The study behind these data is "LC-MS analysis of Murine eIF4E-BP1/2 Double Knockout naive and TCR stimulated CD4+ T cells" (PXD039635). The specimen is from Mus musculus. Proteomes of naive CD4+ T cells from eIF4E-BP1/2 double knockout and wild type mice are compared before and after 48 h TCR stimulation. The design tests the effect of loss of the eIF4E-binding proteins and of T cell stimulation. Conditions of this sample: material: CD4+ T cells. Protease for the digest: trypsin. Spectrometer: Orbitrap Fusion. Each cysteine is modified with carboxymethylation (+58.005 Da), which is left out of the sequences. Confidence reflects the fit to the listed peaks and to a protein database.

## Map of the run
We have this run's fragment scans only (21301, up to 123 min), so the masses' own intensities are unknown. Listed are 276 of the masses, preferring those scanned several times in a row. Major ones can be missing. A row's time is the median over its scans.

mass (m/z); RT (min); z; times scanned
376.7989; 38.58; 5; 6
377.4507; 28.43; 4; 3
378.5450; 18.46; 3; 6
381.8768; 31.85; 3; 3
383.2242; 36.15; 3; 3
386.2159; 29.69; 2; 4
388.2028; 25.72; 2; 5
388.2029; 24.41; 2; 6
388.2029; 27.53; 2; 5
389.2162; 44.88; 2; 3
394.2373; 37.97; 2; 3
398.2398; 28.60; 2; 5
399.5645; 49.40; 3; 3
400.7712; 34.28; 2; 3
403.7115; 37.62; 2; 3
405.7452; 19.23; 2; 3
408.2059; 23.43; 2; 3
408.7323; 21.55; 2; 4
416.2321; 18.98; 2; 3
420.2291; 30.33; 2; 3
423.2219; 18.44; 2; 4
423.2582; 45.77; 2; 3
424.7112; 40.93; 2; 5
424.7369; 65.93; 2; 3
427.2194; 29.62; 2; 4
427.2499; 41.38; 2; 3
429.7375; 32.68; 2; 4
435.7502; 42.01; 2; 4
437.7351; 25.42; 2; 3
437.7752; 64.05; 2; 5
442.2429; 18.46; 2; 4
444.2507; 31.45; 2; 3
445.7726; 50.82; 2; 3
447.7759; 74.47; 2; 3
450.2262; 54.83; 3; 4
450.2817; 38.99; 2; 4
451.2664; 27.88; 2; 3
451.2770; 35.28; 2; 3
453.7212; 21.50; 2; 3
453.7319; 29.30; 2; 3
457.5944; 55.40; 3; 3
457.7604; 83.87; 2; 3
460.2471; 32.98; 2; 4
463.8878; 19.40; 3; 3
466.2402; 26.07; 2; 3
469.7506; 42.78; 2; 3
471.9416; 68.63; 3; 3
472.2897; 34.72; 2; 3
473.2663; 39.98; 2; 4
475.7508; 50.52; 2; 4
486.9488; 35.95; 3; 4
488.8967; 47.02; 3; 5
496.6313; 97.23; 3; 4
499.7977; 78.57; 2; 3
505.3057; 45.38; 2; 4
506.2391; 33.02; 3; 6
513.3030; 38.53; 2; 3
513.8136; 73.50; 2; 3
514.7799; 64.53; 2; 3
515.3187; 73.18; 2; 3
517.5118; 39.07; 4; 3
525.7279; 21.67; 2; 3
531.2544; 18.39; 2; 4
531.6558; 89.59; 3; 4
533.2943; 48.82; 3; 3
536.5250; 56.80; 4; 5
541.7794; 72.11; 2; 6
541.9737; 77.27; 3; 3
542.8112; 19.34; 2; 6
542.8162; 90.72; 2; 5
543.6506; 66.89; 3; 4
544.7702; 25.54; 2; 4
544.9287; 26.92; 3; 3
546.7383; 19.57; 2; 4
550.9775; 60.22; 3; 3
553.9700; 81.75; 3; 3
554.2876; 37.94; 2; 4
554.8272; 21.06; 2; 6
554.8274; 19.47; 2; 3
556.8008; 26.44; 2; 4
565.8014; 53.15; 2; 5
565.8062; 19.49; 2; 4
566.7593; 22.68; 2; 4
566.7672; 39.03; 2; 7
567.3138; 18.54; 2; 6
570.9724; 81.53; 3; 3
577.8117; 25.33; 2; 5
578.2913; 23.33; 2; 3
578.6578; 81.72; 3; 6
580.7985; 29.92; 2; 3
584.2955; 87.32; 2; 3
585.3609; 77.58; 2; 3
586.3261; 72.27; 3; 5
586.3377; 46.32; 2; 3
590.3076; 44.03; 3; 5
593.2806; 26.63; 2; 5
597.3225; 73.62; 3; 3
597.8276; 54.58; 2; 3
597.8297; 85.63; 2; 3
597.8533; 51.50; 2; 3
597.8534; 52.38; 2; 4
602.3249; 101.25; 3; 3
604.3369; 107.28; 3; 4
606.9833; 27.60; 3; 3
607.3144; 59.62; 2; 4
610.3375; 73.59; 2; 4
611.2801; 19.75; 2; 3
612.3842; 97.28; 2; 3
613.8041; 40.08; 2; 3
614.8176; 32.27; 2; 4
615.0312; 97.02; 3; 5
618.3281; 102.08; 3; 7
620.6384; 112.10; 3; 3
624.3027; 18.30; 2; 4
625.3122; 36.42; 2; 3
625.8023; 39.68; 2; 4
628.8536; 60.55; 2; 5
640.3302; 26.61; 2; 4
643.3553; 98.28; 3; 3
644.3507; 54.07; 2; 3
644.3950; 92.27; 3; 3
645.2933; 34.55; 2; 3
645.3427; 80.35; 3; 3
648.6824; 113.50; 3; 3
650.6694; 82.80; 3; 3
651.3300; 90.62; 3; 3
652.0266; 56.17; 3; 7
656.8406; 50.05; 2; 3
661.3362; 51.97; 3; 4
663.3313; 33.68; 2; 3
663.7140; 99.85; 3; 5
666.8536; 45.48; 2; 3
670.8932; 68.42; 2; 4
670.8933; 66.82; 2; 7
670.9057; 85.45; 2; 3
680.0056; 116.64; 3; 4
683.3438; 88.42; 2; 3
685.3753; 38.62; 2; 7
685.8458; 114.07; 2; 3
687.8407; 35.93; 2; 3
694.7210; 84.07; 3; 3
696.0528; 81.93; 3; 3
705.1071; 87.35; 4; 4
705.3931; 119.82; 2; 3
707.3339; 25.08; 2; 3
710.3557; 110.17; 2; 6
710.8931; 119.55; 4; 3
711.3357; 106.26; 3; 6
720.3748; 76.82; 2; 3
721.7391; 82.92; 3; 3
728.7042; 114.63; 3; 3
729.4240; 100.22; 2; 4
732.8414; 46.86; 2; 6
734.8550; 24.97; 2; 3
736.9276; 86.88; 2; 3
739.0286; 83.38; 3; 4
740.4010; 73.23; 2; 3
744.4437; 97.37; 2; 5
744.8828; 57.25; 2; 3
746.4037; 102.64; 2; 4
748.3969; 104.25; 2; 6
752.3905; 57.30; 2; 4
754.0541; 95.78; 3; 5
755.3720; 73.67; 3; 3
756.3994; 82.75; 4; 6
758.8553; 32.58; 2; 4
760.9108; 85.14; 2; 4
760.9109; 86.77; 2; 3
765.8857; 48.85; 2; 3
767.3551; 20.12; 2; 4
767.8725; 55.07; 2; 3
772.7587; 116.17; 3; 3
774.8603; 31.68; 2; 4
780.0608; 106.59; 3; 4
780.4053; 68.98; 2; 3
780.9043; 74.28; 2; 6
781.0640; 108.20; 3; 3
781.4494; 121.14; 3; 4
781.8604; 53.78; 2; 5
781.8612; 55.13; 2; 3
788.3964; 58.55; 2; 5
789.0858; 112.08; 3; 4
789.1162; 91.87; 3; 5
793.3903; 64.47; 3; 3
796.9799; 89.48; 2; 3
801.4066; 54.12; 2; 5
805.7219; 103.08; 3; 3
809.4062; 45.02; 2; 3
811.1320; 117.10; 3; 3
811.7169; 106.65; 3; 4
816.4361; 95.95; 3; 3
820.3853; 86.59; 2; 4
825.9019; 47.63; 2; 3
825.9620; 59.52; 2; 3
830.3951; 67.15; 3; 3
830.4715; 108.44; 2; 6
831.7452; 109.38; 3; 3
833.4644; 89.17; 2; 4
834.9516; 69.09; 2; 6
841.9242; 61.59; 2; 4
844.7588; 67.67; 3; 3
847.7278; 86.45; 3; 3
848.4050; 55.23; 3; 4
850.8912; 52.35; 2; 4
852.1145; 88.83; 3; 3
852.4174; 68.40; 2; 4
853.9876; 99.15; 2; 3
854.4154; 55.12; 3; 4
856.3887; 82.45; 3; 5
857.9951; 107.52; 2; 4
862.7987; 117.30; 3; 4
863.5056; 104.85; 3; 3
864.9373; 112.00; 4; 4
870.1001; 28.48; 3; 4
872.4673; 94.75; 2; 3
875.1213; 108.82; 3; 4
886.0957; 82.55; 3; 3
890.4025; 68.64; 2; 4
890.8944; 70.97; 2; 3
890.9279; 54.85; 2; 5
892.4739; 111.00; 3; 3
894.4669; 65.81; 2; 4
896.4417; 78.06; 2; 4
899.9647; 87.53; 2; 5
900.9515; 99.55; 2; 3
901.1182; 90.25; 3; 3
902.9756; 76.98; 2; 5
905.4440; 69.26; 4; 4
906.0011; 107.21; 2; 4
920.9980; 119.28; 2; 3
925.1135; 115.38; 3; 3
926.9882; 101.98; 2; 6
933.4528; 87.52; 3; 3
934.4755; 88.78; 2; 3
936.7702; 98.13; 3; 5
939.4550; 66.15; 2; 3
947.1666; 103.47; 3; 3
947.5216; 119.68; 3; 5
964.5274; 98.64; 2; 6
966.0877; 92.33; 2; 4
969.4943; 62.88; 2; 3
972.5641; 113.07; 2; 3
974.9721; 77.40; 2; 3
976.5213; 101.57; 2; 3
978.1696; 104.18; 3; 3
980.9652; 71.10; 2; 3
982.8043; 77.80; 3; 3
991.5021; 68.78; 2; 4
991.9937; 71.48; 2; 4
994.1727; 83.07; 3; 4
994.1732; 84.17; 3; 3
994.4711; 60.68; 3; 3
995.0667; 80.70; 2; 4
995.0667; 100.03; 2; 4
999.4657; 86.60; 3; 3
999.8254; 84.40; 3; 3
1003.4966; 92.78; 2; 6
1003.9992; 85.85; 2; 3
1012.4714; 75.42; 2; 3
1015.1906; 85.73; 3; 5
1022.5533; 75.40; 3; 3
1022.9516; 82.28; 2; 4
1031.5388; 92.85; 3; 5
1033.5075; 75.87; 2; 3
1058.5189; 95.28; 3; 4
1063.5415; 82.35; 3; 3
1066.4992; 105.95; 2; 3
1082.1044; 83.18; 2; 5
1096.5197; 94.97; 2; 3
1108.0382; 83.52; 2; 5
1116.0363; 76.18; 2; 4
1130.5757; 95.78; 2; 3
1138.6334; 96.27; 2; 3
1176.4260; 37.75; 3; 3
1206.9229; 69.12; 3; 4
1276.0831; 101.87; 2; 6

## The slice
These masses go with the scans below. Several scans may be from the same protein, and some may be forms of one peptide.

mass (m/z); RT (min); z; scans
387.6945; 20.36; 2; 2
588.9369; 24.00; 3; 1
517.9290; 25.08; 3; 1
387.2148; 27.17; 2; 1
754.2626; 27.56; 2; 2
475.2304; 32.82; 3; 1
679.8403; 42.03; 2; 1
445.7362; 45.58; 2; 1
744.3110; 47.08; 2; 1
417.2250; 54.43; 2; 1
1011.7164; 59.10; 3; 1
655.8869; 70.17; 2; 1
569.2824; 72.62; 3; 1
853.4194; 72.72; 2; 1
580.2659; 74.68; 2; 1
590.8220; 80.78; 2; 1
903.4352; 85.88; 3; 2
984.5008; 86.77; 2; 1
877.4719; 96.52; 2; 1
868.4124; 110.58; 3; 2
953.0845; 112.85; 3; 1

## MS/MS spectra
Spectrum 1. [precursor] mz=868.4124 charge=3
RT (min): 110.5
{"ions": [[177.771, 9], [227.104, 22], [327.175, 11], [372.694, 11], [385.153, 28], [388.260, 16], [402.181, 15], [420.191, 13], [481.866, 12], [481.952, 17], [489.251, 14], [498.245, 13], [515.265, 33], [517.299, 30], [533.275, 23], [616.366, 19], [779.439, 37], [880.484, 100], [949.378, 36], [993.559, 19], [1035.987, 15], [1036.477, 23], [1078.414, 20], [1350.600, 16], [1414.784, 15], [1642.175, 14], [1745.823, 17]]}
Match: GNFTLPEVAECFDEITYVELQK 0.90
From: Heterogeneous nuclear ribonucleoprotein U (Hnrnpu, Q8VEK3)
Assignments:
227.104  internal PE
388.260  y3
402.181  b4-H2O
420.191  b4
515.265  b5-H2O
517.299  y4
533.275  b5
616.366  y5
779.439  y6
880.484  y7
993.559  y8
1035.987  y17^2+
1745.823  y14

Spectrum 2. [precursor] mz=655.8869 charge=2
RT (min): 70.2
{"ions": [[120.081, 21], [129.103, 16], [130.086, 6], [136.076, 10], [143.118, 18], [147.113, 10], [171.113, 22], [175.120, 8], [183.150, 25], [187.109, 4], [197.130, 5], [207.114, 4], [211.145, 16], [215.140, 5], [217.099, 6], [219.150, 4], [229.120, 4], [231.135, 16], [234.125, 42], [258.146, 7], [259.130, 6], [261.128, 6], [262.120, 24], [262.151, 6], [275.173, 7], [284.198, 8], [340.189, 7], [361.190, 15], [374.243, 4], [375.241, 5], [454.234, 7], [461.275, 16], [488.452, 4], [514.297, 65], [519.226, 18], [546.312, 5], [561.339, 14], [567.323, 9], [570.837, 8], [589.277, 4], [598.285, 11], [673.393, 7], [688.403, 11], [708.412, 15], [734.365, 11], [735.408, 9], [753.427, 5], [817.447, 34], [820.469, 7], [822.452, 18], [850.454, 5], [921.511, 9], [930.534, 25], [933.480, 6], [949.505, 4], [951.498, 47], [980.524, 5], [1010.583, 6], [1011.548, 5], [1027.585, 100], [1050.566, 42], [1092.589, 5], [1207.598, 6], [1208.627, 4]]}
Match: GIIPLENLSVQK 0.99
From: Cytohesin-4 (Cyth4, Q80YW0)
Assignments:
129.103  y1-H2O
130.086  y1-NH3
143.118  a2
147.113  y1
171.113  b2
258.146  y2-NH3
275.173  y2
284.198  b3
340.189  internal PLE
374.243  y3
454.234  internal PLEN
461.275  y4
514.297  y9^2+
570.837  y10^2+
688.403  y6
817.447  y7
930.534  y8
1027.585  y9

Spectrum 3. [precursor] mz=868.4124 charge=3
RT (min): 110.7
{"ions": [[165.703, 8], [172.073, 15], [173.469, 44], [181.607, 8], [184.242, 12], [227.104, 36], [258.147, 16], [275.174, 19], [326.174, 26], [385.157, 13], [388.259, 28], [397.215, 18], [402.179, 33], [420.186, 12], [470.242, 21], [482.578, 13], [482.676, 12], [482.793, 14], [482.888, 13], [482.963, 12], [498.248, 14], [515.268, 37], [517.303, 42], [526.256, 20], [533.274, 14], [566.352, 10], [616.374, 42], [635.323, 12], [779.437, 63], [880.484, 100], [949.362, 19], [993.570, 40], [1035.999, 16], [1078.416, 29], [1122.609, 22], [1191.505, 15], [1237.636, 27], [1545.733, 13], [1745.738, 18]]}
Same precursor as scan 1 and at about the same time. Shared peaks include that scan's b5, y3, y4, y5, y6, y7, y8 and y17^2+.
Match: GNFTLPEVAECFDEITYVELQK 0.99
From: Heterogeneous nuclear ribonucleoprotein U (Hnrnpu, Q8VEK3)
Assignments:
172.073  b2
227.104  internal PE
258.147  y2-NH3
275.174  y2
326.174  internal PEV
388.259  y3
402.179  b4-H2O
420.186  b4
515.268  b5-H2O
517.303  y4
526.256  internal PEVAE
533.274  b5
616.374  y5
779.437  y6
880.484  y7
993.570  y8
1035.999  y17^2+
1122.609  y9
1237.636  y10
1545.733  y12

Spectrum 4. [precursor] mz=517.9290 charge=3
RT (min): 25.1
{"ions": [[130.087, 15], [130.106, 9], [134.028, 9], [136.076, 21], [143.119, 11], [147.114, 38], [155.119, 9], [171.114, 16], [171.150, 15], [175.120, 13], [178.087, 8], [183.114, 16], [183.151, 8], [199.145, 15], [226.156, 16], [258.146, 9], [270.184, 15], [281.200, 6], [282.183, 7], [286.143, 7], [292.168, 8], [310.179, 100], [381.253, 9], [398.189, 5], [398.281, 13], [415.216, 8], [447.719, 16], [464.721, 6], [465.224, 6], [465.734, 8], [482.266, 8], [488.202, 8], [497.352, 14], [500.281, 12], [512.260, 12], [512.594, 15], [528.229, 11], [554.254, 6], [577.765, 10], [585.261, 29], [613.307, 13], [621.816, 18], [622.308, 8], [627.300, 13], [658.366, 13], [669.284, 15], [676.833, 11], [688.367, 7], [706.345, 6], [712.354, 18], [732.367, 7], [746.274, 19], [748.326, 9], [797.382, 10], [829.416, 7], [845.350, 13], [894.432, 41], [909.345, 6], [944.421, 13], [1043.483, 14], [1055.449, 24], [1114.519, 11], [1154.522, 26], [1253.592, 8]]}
Match: KAVVVCPKDEDYK 0.99
From: Heterogeneous nuclear ribonucleoprotein U (Hnrnpu, Q8VEK3)
Assignments:
130.087  y1-NH3
136.076  immonium Y
143.119  internal AV-CO
147.114  y1
171.114  internal AV
171.150  internal VV-CO
183.114  b2-NH3
199.145  internal VV
226.156  internal PK
270.184  internal AVV
281.200  b3-H2O
282.183  b3-NH3
292.168  y2-H2O
310.179  y2
381.253  b4-NH3
398.281  b4
447.719  y7^2+
488.202  internal KDED
497.352  b5
512.260  precursor-NH3^3+
512.594  precursor-NH3^3+ M+1
528.229  y8^2+
554.254  y4
577.765  y9^2+
585.261  internal PKDED
613.307  b11-NH3^2+
621.816  b11^2+
627.300  y10^2+
658.366  b6
669.284  y5
676.833  y11^2+
712.354  y12^2+
748.326  internal PKDEDY
797.382  y6
894.432  y7
1055.449  y8
1154.522  y9
1253.592  y10

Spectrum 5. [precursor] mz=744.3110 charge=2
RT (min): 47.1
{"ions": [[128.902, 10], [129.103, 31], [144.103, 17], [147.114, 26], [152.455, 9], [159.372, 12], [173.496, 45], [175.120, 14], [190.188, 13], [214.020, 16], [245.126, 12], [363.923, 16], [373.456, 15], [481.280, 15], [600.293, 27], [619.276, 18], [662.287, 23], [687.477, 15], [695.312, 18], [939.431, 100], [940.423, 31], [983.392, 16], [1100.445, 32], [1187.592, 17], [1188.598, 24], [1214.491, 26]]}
Match: SSVNCPFSSQDMK 0.90
From: ATP-dependent RNA helicase A (Dhx9, O70133)
Assignments:
129.103  y1-H2O
147.114  y1
662.287  internal PFSSQD
695.312  y6
939.431  y8
1100.445  y9
1214.491  y10

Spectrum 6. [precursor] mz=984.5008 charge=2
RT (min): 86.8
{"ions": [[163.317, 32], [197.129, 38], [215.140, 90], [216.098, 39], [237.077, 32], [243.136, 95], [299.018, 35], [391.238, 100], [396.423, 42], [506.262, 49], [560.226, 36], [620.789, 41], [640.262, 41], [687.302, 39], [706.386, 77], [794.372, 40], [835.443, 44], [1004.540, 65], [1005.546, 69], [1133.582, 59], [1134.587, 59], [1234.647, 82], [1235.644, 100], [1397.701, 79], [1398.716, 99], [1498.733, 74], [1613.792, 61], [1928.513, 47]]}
Match: EIINTYTEAVQTVDPFK 0.99
From: Pre-mRNA-splicing factor SYF1 (Xab2, Q9DCD2)
Assignments:
215.140  a2
216.098  internal NT
243.136  b2
391.238  y3
506.262  y4
706.386  y6
1004.540  y9
1005.546  y9 M+1
1133.582  y10
1134.587  b10
1234.647  y11
1235.644  y11 M+1
1397.701  y12
1398.716  y12 M+1
1498.733  y13

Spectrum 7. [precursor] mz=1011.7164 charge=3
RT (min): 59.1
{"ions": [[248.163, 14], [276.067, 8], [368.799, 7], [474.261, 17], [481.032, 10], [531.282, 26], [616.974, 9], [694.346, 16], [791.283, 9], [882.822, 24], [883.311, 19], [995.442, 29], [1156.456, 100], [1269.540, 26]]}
Match: DKEDDGGEDDDANCNLICGDEYGPETK 0.90
From: ATP-dependent RNA helicase A (Dhx9, O70133)
Assignments:
248.163  y2
276.067  internal NC
474.261  y4
531.282  y5
694.346  y6
882.822  b16^2+
995.442  y9
1156.456  y10
1269.540  y11

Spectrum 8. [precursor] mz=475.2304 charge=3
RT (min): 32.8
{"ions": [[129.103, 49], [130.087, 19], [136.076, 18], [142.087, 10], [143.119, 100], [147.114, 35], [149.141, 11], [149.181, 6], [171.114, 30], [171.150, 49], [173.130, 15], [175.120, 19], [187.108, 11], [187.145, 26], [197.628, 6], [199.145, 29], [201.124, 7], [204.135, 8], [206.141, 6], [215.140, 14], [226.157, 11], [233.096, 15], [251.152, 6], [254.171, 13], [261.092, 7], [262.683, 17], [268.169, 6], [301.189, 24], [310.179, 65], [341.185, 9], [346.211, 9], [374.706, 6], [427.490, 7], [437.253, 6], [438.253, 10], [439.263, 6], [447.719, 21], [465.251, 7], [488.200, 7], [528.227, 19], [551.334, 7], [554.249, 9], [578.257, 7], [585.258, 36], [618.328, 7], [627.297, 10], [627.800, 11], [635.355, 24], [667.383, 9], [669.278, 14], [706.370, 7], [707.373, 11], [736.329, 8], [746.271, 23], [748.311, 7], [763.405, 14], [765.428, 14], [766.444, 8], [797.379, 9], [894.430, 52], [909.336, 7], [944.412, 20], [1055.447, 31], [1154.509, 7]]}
Relative to scan 4, the neutral mass is about 128.10 Da lighter. The peaks in common include that scan's y5, y6, y7, y7^2+, y8, y8^2+, y9 and y10^2+.
Match: AVVVCPKDEDYK 0.99
From: Heterogeneous nuclear ribonucleoprotein U (Hnrnpu, Q8VEK3)
Assignments:
129.103  y1-H2O
130.087  y1-NH3
136.076  immonium Y
143.119  a2
147.114  y1
171.114  b2
171.150  internal VV-CO
199.145  internal VV
226.157  internal PK
233.096  internal VC-CO
261.092  internal VC
310.179  y2
341.185  internal PKD
447.719  y7^2+
488.200  internal KDED
528.227  y8^2+
554.249  y4
585.258  internal PKDED
627.297  y10^2+
627.800  y10^2+ M+1
669.278  y5
797.379  y6
894.430  y7
1055.447  y8
1154.509  y9

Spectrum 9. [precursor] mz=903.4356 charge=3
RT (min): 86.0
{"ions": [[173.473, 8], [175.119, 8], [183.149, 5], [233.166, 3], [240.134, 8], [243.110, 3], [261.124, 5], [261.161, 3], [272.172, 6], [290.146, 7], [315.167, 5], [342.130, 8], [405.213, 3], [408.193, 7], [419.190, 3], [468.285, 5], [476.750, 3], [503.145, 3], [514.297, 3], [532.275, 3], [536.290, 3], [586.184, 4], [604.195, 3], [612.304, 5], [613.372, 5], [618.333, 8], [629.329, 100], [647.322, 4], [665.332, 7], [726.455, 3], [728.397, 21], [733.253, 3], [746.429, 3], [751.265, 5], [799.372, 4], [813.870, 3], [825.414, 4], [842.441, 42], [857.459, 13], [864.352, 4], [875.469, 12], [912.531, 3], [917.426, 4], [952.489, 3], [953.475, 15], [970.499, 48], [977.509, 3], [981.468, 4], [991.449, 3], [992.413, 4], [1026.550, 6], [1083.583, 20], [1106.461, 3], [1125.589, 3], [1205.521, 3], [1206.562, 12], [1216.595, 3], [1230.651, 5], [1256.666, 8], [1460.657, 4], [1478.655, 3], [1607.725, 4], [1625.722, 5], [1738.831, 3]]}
Match: EKPYFPIPEDCTFIQNVPLEDR 0.99
From: Heterogeneous nuclear ribonucleoprotein U (Hnrnpu, Q8VEK3)
Assignments:
175.119  y1
233.166  internal FI-CO
240.134  b2-H2O
243.110  internal QN
261.124  internal PY
261.161  internal FI
290.146  y2
315.167  y5^2+
342.130  internal PED
408.193  internal PYF
419.190  y3
476.750  y8-H2O^2+
503.145  internal PEDC
532.275  y4
536.290  internal KPYF
604.195  internal PEDCT
612.304  y5-NH3
618.333  internal PYFPI
629.329  y5
647.322  b5-H2O
665.332  b5
728.397  y6
751.265  internal PEDCTF
825.414  y7-NH3
842.441  y7
857.459  b7-H2O
875.469  b7
917.426  y15^2+
952.489  y8-H2O
953.475  y8-NH3
970.499  y8
1083.583  y9
1216.595  b10
1230.651  y10
1460.657  b12-H2O
1478.655  b12
1625.722  b13

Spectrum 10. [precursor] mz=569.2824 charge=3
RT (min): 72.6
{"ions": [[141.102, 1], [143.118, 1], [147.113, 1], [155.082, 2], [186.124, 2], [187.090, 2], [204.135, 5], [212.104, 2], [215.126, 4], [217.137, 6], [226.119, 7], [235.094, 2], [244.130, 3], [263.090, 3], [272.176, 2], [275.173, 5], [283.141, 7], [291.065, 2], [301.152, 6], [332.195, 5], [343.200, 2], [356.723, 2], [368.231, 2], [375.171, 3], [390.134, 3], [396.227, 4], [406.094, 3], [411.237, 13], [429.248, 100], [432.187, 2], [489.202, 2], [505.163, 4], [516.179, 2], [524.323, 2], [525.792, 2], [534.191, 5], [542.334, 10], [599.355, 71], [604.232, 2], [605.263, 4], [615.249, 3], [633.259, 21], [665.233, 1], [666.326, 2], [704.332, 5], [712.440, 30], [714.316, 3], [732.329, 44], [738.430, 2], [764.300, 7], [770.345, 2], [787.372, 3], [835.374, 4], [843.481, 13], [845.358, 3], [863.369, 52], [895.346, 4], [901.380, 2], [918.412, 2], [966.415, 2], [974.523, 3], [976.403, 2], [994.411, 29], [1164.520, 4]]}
Match: KDCEVVMMIGLPGAGK 0.99
From: Heterogeneous nuclear ribonucleoprotein U (Hnrnpu, Q8VEK3)
Assignments:
147.113  y1
155.082  internal PG
186.124  y2-H2O
204.135  y2
215.126  y5^2+
226.119  b2-H2O
235.094  internal MM-CO
244.130  b2
263.090  internal MM
275.173  y3
283.141  internal PGAG
291.065  internal CE
332.195  y4
356.723  y8^2+
390.134  internal CEV
406.094  internal DCE
429.248  y5
432.187  b7^2+
489.202  internal CEVV
505.163  internal DCEV
516.179  b4-H2O
534.191  b4
542.334  y6
599.355  y7
605.263  a5
615.249  b5-H2O
633.259  b5
704.332  a6
712.440  y8
714.316  b6-H2O
732.329  b6
835.374  a7
843.481  y9
845.358  b7-H2O
863.369  b7
966.415  a8
974.523  y10
976.403  b8-H2O
994.411  b8
1164.520  b10

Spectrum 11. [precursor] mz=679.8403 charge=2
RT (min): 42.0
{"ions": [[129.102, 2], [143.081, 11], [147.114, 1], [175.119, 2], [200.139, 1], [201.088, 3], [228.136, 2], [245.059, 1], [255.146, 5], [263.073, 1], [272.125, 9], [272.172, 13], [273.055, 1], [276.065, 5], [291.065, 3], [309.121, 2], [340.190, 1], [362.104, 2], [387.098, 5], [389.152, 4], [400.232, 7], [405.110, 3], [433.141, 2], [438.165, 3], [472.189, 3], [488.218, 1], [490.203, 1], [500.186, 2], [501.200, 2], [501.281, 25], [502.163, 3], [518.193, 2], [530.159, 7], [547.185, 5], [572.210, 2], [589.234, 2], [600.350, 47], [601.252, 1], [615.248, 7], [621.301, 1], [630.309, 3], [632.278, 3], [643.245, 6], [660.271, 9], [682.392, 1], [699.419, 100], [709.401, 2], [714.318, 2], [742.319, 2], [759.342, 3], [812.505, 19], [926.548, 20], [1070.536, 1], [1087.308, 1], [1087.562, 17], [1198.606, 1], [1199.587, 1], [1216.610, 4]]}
Match: AAECNIVVTQPR 0.99
From: ATP-dependent RNA helicase A (Dhx9, O70133)
Assignments:
143.081  b2
175.119  y1
200.139  internal NI-CO
201.088  internal AE
228.136  internal NI
255.146  y2-NH3
263.073  internal EC-CO
272.125  b3
272.172  y2
273.055  internal EC-H2O
276.065  internal CN
291.065  internal EC
362.104  internal AEC
387.098  internal ECN-H2O
389.152  internal CNI
400.232  y3
405.110  internal ECN
433.141  b4
488.218  internal CNIV
501.281  y4
518.193  internal ECNI
530.159  b5-NH3
547.185  b5
600.350  y5
632.278  a6
643.245  b6-NH3
660.271  b6
682.392  y6-NH3
699.419  y6
742.319  b7-NH3
759.342  b7
812.505  y7
926.548  y8
1070.536  y9-NH3
1087.562  y9
1198.606  y10-H2O
1199.587  y10-NH3
1216.610  y10

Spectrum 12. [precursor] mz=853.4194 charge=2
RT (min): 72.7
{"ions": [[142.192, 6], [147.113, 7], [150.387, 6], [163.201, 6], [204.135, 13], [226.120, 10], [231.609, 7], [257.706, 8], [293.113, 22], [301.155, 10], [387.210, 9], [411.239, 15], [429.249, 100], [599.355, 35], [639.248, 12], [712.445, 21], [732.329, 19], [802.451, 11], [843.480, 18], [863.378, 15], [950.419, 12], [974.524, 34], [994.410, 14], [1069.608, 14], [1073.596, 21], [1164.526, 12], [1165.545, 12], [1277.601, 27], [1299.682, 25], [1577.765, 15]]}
Same neutral mass as scan 10, at another charge and at about the same time. The peaks in common include scan 10's b10, y1, y2, y5, y7, y8, y9 and y10.
Match: KDCEVVMMIGLPGAGK 0.99
From: Heterogeneous nuclear ribonucleoprotein U (Hnrnpu, Q8VEK3)
Assignments:
147.113  y1
204.135  y2
226.120  b2-H2O
429.249  y5
599.355  y7
712.445  y8
732.329  b6
843.480  y9
863.378  b7
974.524  y10
994.410  b8
1073.596  y11
1164.526  b10
1277.601  b11
1577.765  y15

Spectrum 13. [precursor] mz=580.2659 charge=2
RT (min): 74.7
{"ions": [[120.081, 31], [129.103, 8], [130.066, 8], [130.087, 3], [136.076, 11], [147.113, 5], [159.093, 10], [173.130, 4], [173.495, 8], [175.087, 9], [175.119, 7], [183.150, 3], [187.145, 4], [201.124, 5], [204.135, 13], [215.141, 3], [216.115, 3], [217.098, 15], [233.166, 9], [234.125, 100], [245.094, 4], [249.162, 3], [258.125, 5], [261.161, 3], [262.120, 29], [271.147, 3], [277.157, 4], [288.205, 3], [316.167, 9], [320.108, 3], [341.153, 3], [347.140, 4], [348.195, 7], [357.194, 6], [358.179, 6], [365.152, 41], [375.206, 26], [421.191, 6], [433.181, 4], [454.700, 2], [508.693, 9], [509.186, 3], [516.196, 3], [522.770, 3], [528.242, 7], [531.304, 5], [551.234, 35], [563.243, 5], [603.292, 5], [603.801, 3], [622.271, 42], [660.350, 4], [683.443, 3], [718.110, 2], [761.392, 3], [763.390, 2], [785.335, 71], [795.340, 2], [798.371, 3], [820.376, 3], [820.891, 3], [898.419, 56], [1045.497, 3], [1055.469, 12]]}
Match: NFLYAWCGK 0.99
From: ATP-dependent RNA helicase A (Dhx9, O70133)
Assignments:
120.081  immonium F
129.103  y1-H2O
130.087  y1-NH3
136.076  immonium Y
147.113  y1
159.093  immonium W
204.135  y2
233.166  internal FL-CO
234.125  a2
245.094  b2-NH3
249.162  internal LY-CO
258.125  internal AW
261.161  internal FL
262.120  b2
277.157  internal LY
347.140  y3-H2O
348.195  internal LYA
357.194  b3-H2O
358.179  b3-NH3
365.152  y3
375.206  b3
421.191  internal YAW
551.234  y4
622.271  y5
785.335  y6
898.419  y7
1045.497  y8

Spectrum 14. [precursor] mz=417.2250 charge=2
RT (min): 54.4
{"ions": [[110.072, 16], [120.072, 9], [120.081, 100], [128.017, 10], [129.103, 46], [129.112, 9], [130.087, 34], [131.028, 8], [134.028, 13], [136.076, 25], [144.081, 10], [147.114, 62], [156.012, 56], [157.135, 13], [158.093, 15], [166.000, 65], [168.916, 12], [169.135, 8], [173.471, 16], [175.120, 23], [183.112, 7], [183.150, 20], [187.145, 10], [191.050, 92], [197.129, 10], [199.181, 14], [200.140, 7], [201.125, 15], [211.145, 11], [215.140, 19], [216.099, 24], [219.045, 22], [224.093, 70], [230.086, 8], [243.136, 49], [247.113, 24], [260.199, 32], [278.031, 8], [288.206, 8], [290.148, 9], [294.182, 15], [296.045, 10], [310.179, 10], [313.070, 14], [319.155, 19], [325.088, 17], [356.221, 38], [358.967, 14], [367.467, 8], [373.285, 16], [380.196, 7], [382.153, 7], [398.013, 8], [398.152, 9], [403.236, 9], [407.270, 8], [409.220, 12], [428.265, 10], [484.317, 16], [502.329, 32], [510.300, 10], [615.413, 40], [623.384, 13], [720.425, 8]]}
Match: GCLELIK 0.99
From: C-1-tetrahydrofolate synthase, cytoplasmic (Mthfd1, Q922D8)
Assignments:
129.103  y1-H2O
130.087  y1-NH3
147.114  y1
191.050  a2
219.045  b2
260.199  y2
356.221  internal LEL
373.285  y3
484.317  y4-H2O
502.329  y4
615.413  y5

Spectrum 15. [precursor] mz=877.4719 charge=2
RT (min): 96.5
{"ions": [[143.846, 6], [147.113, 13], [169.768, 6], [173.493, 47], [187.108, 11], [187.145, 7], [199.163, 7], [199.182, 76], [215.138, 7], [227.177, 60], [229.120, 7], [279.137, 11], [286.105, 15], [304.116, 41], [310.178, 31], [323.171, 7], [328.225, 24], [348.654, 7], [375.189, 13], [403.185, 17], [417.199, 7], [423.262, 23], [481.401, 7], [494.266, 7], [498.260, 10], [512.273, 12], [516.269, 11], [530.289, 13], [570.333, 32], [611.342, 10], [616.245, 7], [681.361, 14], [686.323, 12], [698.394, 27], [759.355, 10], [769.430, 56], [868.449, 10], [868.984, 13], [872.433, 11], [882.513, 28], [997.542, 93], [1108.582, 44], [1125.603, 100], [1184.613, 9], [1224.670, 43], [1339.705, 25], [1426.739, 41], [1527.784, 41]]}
Match: LLTSDVQDIAQFLYK 0.99
From: Cytohesin-4 (Cyth4, Q80YW0)
Assignments:
147.113  y1
187.145  internal LT-CO
199.182  a2
215.138  internal LT
227.177  b2
229.120  internal DI
286.105  internal TSD-H2O
304.116  internal TSD
310.178  y2
328.225  b3
403.185  internal TSDV
417.199  internal LTSD
423.262  y3
512.273  b5-H2O
530.289  b5
570.333  y4
611.342  b6-H2O
681.361  y5-NH3
698.394  y5
769.430  y6
872.433  b8
882.513  y7
997.542  y8
1108.582  y9-NH3
1125.603  y9
1184.613  b11
1224.670  y10
1339.705  y11
1426.739  y12
1527.784  y13

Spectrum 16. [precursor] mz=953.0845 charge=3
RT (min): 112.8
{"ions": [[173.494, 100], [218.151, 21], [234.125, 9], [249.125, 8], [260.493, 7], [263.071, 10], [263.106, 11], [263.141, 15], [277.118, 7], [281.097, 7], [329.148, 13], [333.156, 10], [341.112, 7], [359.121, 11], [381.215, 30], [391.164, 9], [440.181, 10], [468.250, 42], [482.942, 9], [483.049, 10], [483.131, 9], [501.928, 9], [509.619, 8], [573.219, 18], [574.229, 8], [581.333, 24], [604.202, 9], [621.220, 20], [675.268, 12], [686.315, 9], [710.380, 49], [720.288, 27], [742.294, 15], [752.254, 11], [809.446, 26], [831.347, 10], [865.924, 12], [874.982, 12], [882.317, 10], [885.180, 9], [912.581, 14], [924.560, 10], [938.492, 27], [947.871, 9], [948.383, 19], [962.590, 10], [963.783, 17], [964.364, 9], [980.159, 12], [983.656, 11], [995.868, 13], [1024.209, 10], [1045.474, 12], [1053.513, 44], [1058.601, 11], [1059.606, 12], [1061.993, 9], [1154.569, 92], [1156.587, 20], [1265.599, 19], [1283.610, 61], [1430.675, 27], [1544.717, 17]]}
Match: FDENDVITCFANFETDEVELSYAK 0.99
From: Heterogeneous nuclear ribonucleoprotein U (Hnrnpu, Q8VEK3)
Assignments:
218.151  y2
249.125  internal FE-CO
263.071  internal TC
263.106  b2
277.118  internal FE
329.148  internal NDV
333.156  internal FAN
341.112  internal DEN-H2O
359.121  internal DEN
381.215  y3
391.164  internal NFE
468.250  y4
581.333  y5
621.220  b5
710.380  y6
720.288  b6
809.446  y7
938.492  y8
1053.513  y9
1154.569  y10
1265.599  y11-H2O
1283.610  y11
1430.675  y12
1544.717  y13

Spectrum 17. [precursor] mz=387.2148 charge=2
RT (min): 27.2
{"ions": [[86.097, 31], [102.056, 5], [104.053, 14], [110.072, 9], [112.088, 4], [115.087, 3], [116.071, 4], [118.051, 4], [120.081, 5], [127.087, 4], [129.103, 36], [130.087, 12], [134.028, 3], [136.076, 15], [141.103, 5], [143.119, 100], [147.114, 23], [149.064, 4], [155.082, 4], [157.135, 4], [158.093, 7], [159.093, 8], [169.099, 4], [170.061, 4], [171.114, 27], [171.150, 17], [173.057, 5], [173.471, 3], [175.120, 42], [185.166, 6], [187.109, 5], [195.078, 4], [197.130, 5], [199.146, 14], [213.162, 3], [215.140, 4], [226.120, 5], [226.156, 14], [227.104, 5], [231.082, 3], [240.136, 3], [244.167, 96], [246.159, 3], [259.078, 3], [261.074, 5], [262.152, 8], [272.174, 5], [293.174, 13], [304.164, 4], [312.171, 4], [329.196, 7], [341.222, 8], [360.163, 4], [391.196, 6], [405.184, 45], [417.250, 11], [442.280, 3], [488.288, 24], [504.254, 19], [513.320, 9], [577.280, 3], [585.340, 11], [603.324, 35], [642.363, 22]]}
Compared with scan 8, the neutral mass is about 650.25 Da lighter. Shared peaks include that scan's b2 and y1. Shifted by that mass: scan 8's y8 to 405.184 (y3 here), y9 to 504.254 (y4 here).
Match: AVVVCPK 0.98
From: Heterogeneous nuclear ribonucleoprotein U (Hnrnpu, Q8VEK3)
Assignments:
129.103  y1-H2O
130.087  y1-NH3
143.119  a2
147.114  y1
171.114  b2
171.150  internal VV-CO
199.146  internal VV
226.156  y2-H2O
231.082  internal CP-CO
244.167  y2
259.078  internal CP
360.163  internal VVC
405.184  y3
504.254  y4
603.324  y5

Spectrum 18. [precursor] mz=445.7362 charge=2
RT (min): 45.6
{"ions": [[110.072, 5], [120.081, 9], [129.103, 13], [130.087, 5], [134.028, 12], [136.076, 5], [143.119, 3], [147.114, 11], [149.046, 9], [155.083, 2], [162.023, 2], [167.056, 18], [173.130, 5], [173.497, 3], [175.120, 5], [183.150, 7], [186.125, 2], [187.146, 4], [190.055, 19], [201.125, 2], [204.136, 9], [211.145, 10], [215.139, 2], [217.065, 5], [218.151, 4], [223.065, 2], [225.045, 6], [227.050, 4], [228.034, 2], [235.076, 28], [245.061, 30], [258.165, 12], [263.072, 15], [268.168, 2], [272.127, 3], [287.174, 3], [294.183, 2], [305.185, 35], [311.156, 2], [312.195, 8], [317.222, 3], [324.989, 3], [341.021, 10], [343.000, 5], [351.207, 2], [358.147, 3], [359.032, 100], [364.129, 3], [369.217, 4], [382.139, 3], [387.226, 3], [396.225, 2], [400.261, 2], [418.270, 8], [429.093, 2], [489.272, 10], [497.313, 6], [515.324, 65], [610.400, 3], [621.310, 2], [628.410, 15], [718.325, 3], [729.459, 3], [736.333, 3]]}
Match: CTLPLTGK 0.99
From: Succinyl-CoA:3-ketoacid coenzyme A transferase 1, mitochondrial (Oxct1, Q9D0K2)
Assignments:
129.103  y1-H2O
130.087  y1-NH3
134.028  a1
147.114  y1
183.150  internal LP-CO
186.125  y2-H2O
187.146  internal TL-CO
201.125  y4-NH3^2+
204.136  y2
211.145  internal LP
215.139  internal TL
235.076  a2
245.061  b2-H2O
258.165  y5^2+
263.072  b2
287.174  y3-H2O
294.183  internal TLP-H2O
305.185  y3
312.195  internal TLP
358.147  b3-H2O
369.217  internal PLTG
400.261  y4-H2O
418.270  y4
497.313  y5-H2O
515.324  y5
610.400  y6-H2O
628.410  y6
729.459  y7

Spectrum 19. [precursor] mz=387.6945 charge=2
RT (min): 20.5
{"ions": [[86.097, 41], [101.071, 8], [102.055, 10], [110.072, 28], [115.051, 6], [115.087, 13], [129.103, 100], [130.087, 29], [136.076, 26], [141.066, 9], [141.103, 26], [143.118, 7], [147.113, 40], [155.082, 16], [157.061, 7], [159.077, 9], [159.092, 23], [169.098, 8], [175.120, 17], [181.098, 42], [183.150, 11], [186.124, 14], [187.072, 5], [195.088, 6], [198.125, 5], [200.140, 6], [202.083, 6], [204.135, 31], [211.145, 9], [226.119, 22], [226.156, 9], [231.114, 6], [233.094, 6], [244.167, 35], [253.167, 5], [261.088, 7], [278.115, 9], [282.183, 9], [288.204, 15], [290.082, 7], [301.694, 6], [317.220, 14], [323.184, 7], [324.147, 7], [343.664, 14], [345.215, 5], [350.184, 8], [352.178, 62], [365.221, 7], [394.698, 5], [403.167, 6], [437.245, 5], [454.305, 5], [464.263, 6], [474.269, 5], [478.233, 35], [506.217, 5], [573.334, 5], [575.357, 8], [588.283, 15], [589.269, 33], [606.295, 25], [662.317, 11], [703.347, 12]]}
Match: APQCLGK 0.99
From: Heterogeneous nuclear ribonucleoprotein U (Hnrnpu, Q8VEK3)
Assignments:
86.097  immonium L/I
101.071  immonium Q
129.103  y1-H2O
130.087  y1-NH3
141.103  a2
147.113  y1
169.098  b2
186.124  y2-H2O
204.135  y2
317.220  y3
343.664  y6-NH3^2+
352.178  y6^2+
403.167  internal QCL
478.233  y4
589.269  y5-NH3
606.295  y5
703.347  y6

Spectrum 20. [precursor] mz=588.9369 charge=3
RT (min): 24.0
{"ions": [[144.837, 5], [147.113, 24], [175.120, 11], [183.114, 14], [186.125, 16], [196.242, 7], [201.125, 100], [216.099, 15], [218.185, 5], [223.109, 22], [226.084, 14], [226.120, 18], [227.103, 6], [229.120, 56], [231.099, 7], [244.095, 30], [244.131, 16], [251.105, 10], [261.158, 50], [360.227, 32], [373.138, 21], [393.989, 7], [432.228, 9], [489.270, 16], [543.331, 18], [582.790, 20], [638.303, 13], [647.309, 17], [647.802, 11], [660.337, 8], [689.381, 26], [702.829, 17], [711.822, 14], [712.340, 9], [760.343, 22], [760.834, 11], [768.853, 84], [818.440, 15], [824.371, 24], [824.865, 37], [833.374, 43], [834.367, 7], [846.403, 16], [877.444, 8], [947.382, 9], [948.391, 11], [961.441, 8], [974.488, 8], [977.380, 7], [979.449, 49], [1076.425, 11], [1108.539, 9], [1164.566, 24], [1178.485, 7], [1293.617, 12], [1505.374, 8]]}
Match: VENEEGKCEVTEVNK 0.99
From: Activator of 90 kDa heat shock protein ATPase homolog 1 (Ahsa1, Q8BK64)
Assignments:
147.113  y1
186.125  internal GK
201.125  a2
216.099  internal EN-CO
226.084  internal EN-H2O
229.120  b2
231.099  internal TE
244.095  internal EN
244.131  y2-NH3
261.158  y2
360.227  y3
373.138  internal ENE
489.270  y4
582.790  y10^2+
638.303  y11-H2O^2+
647.309  y11^2+
689.381  y6
702.829  y12-H2O^2+
711.822  y12^2+
760.343  y13-NH3^2+
768.853  y13^2+
818.440  y7
824.371  y14-H2O^2+
824.865  y14-NH3^2+
833.374  y14^2+
947.382  b8
961.441  y8-H2O
979.449  y8
1076.425  b9
1164.566  y10
1293.617  y11

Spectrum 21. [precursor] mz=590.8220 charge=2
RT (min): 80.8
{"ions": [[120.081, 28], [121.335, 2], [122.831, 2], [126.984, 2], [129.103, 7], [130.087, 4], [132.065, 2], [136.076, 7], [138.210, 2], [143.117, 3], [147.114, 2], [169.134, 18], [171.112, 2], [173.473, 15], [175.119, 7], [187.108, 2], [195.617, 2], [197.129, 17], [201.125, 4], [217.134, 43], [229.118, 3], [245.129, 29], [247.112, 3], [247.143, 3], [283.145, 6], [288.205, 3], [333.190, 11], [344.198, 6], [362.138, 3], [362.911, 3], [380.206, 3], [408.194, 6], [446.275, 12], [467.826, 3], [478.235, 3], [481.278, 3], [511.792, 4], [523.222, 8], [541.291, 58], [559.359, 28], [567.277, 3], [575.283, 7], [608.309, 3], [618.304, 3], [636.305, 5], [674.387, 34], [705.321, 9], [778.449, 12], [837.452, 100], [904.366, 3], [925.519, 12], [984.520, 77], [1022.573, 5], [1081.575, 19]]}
Match: VPFYDLLSAR 0.99
From: Cytohesin-4 (Cyth4, Q80YW0)
Assignments:
120.081  immonium F
136.076  immonium Y
169.134  a2
175.119  y1
197.129  b2
201.125  internal LS
217.134  internal PF-CO
229.118  internal DL
245.129  internal PF
333.190  y3
344.198  b3
408.194  internal PFY
446.275  y4
523.222  internal PFYD
541.291  y9^2+
559.359  y5
636.305  internal PFYDL
674.387  y6
837.452  y7
984.520  y8
1081.575  y9

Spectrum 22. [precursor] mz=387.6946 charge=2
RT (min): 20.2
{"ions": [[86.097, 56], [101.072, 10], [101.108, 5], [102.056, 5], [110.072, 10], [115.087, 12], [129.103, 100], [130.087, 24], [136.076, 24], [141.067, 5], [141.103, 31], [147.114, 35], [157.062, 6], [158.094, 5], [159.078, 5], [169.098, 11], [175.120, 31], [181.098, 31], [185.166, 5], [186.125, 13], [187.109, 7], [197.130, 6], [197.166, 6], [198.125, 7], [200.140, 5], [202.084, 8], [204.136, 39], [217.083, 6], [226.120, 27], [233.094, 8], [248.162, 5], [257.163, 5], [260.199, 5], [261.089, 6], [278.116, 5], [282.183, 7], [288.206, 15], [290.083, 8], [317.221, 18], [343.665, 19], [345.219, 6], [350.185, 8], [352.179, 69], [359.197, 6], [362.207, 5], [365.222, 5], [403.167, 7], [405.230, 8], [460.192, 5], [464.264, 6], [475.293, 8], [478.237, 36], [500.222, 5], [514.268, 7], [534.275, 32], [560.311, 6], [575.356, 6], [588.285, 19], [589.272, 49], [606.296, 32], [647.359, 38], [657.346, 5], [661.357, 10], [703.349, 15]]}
Same precursor as scan 19 and at about the same time. Shared peaks include that scan's b2, y1, y2, y3, y4, y5, y6 and y6^2+.
Match: APQCLGK 0.99
From: Heterogeneous nuclear ribonucleoprotein U (Hnrnpu, Q8VEK3)
Assignments:
86.097  immonium L/I
101.072  immonium Q
101.108  immonium K
129.103  y1-H2O
130.087  y1-NH3
141.103  a2
147.114  y1
169.098  b2
186.125  y2-H2O
187.109  y2-NH3
198.125  internal PQ-CO
204.136  y2
226.120  internal PQ
290.083  internal QC
317.221  y3
343.665  y6-NH3^2+
352.179  y6^2+
403.167  internal QCL
460.192  internal QCLG
478.237  y4
500.222  internal PQCL
589.272  y5-NH3
606.296  y5
703.349  y6

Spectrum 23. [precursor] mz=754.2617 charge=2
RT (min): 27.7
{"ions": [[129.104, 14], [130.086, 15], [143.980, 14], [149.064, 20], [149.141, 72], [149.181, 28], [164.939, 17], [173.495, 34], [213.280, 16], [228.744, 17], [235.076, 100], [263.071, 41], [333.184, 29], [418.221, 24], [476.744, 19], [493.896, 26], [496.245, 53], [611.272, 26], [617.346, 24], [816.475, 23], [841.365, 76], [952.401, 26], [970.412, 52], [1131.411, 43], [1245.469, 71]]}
Match: TCNCETEDYGEK 0.99
From: Heterogeneous nuclear ribonucleoprotein U (Hnrnpu, Q8VEK3)
Assignments:
129.104  y1-H2O
130.086  y1-NH3
235.076  a2
263.071  b2
333.184  y3
496.245  y4
611.272  y5
841.365  y7
952.401  y8-H2O
970.412  y8
1245.469  y10

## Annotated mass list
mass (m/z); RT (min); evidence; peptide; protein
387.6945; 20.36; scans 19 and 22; APQCLGK; Hnrnpu
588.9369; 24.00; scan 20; VENEEGKCEVTEVNK; Ahsa1
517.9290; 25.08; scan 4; KAVVVCPKDEDYK; Hnrnpu
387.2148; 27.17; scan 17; AVVVCPK; Hnrnpu
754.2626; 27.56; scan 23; TCNCETEDYGEK; Hnrnpu
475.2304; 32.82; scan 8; AVVVCPKDEDYK; Hnrnpu
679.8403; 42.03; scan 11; AAECNIVVTQPR; Dhx9
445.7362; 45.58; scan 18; CTLPLTGK; Oxct1
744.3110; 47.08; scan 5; SSVNCPFSSQDMK; Dhx9
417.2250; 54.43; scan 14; GCLELIK; Mthfd1
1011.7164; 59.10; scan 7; DKEDDGGEDDDANCNLICGDEYGPETK; Dhx9
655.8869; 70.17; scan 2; GIIPLENLSVQK; Cyth4
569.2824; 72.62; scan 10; KDCEVVMMIGLPGAGK; Hnrnpu
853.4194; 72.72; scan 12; KDCEVVMMIGLPGAGK; Hnrnpu
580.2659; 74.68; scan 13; NFLYAWCGK; Dhx9
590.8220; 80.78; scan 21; VPFYDLLSAR; Cyth4
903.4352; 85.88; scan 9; EKPYFPIPEDCTFIQNVPLEDR; Hnrnpu
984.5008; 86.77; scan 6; EIINTYTEAVQTVDPFK; Xab2
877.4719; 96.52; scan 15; LLTSDVQDIAQFLYK; Cyth4
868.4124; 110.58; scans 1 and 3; GNFTLPEVAECFDEITYVELQK; Hnrnpu
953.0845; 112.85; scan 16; FDENDVITCFANFETDEVELSYAK; Hnrnpu

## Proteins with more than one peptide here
- Scans 1, 3, 4, 8, 9, 10, 12, 16, 17, 19, 22 and 23: 9 peptides of Heterogeneous nuclear ribonucleoprotein U (Hnrnpu, Q8VEK3). These scans cover residues 364-399, 439-460, 471-486, 535-541, 578-590 and 614-635 of its 800 residues.
- Scans 2, 15 and 21: 3 peptides of Cytohesin-4 (Cyth4, Q80YW0). These scans cover residues 88-102, 301-312 and 377-386 of its 393 residues.
- Scans 5, 7, 11 and 13: 4 peptides of ATP-dependent RNA helicase A (Dhx9, O70133). These scans cover residues 6-14, 437-448, 597-623 and 1027-1039 of its 1380 residues.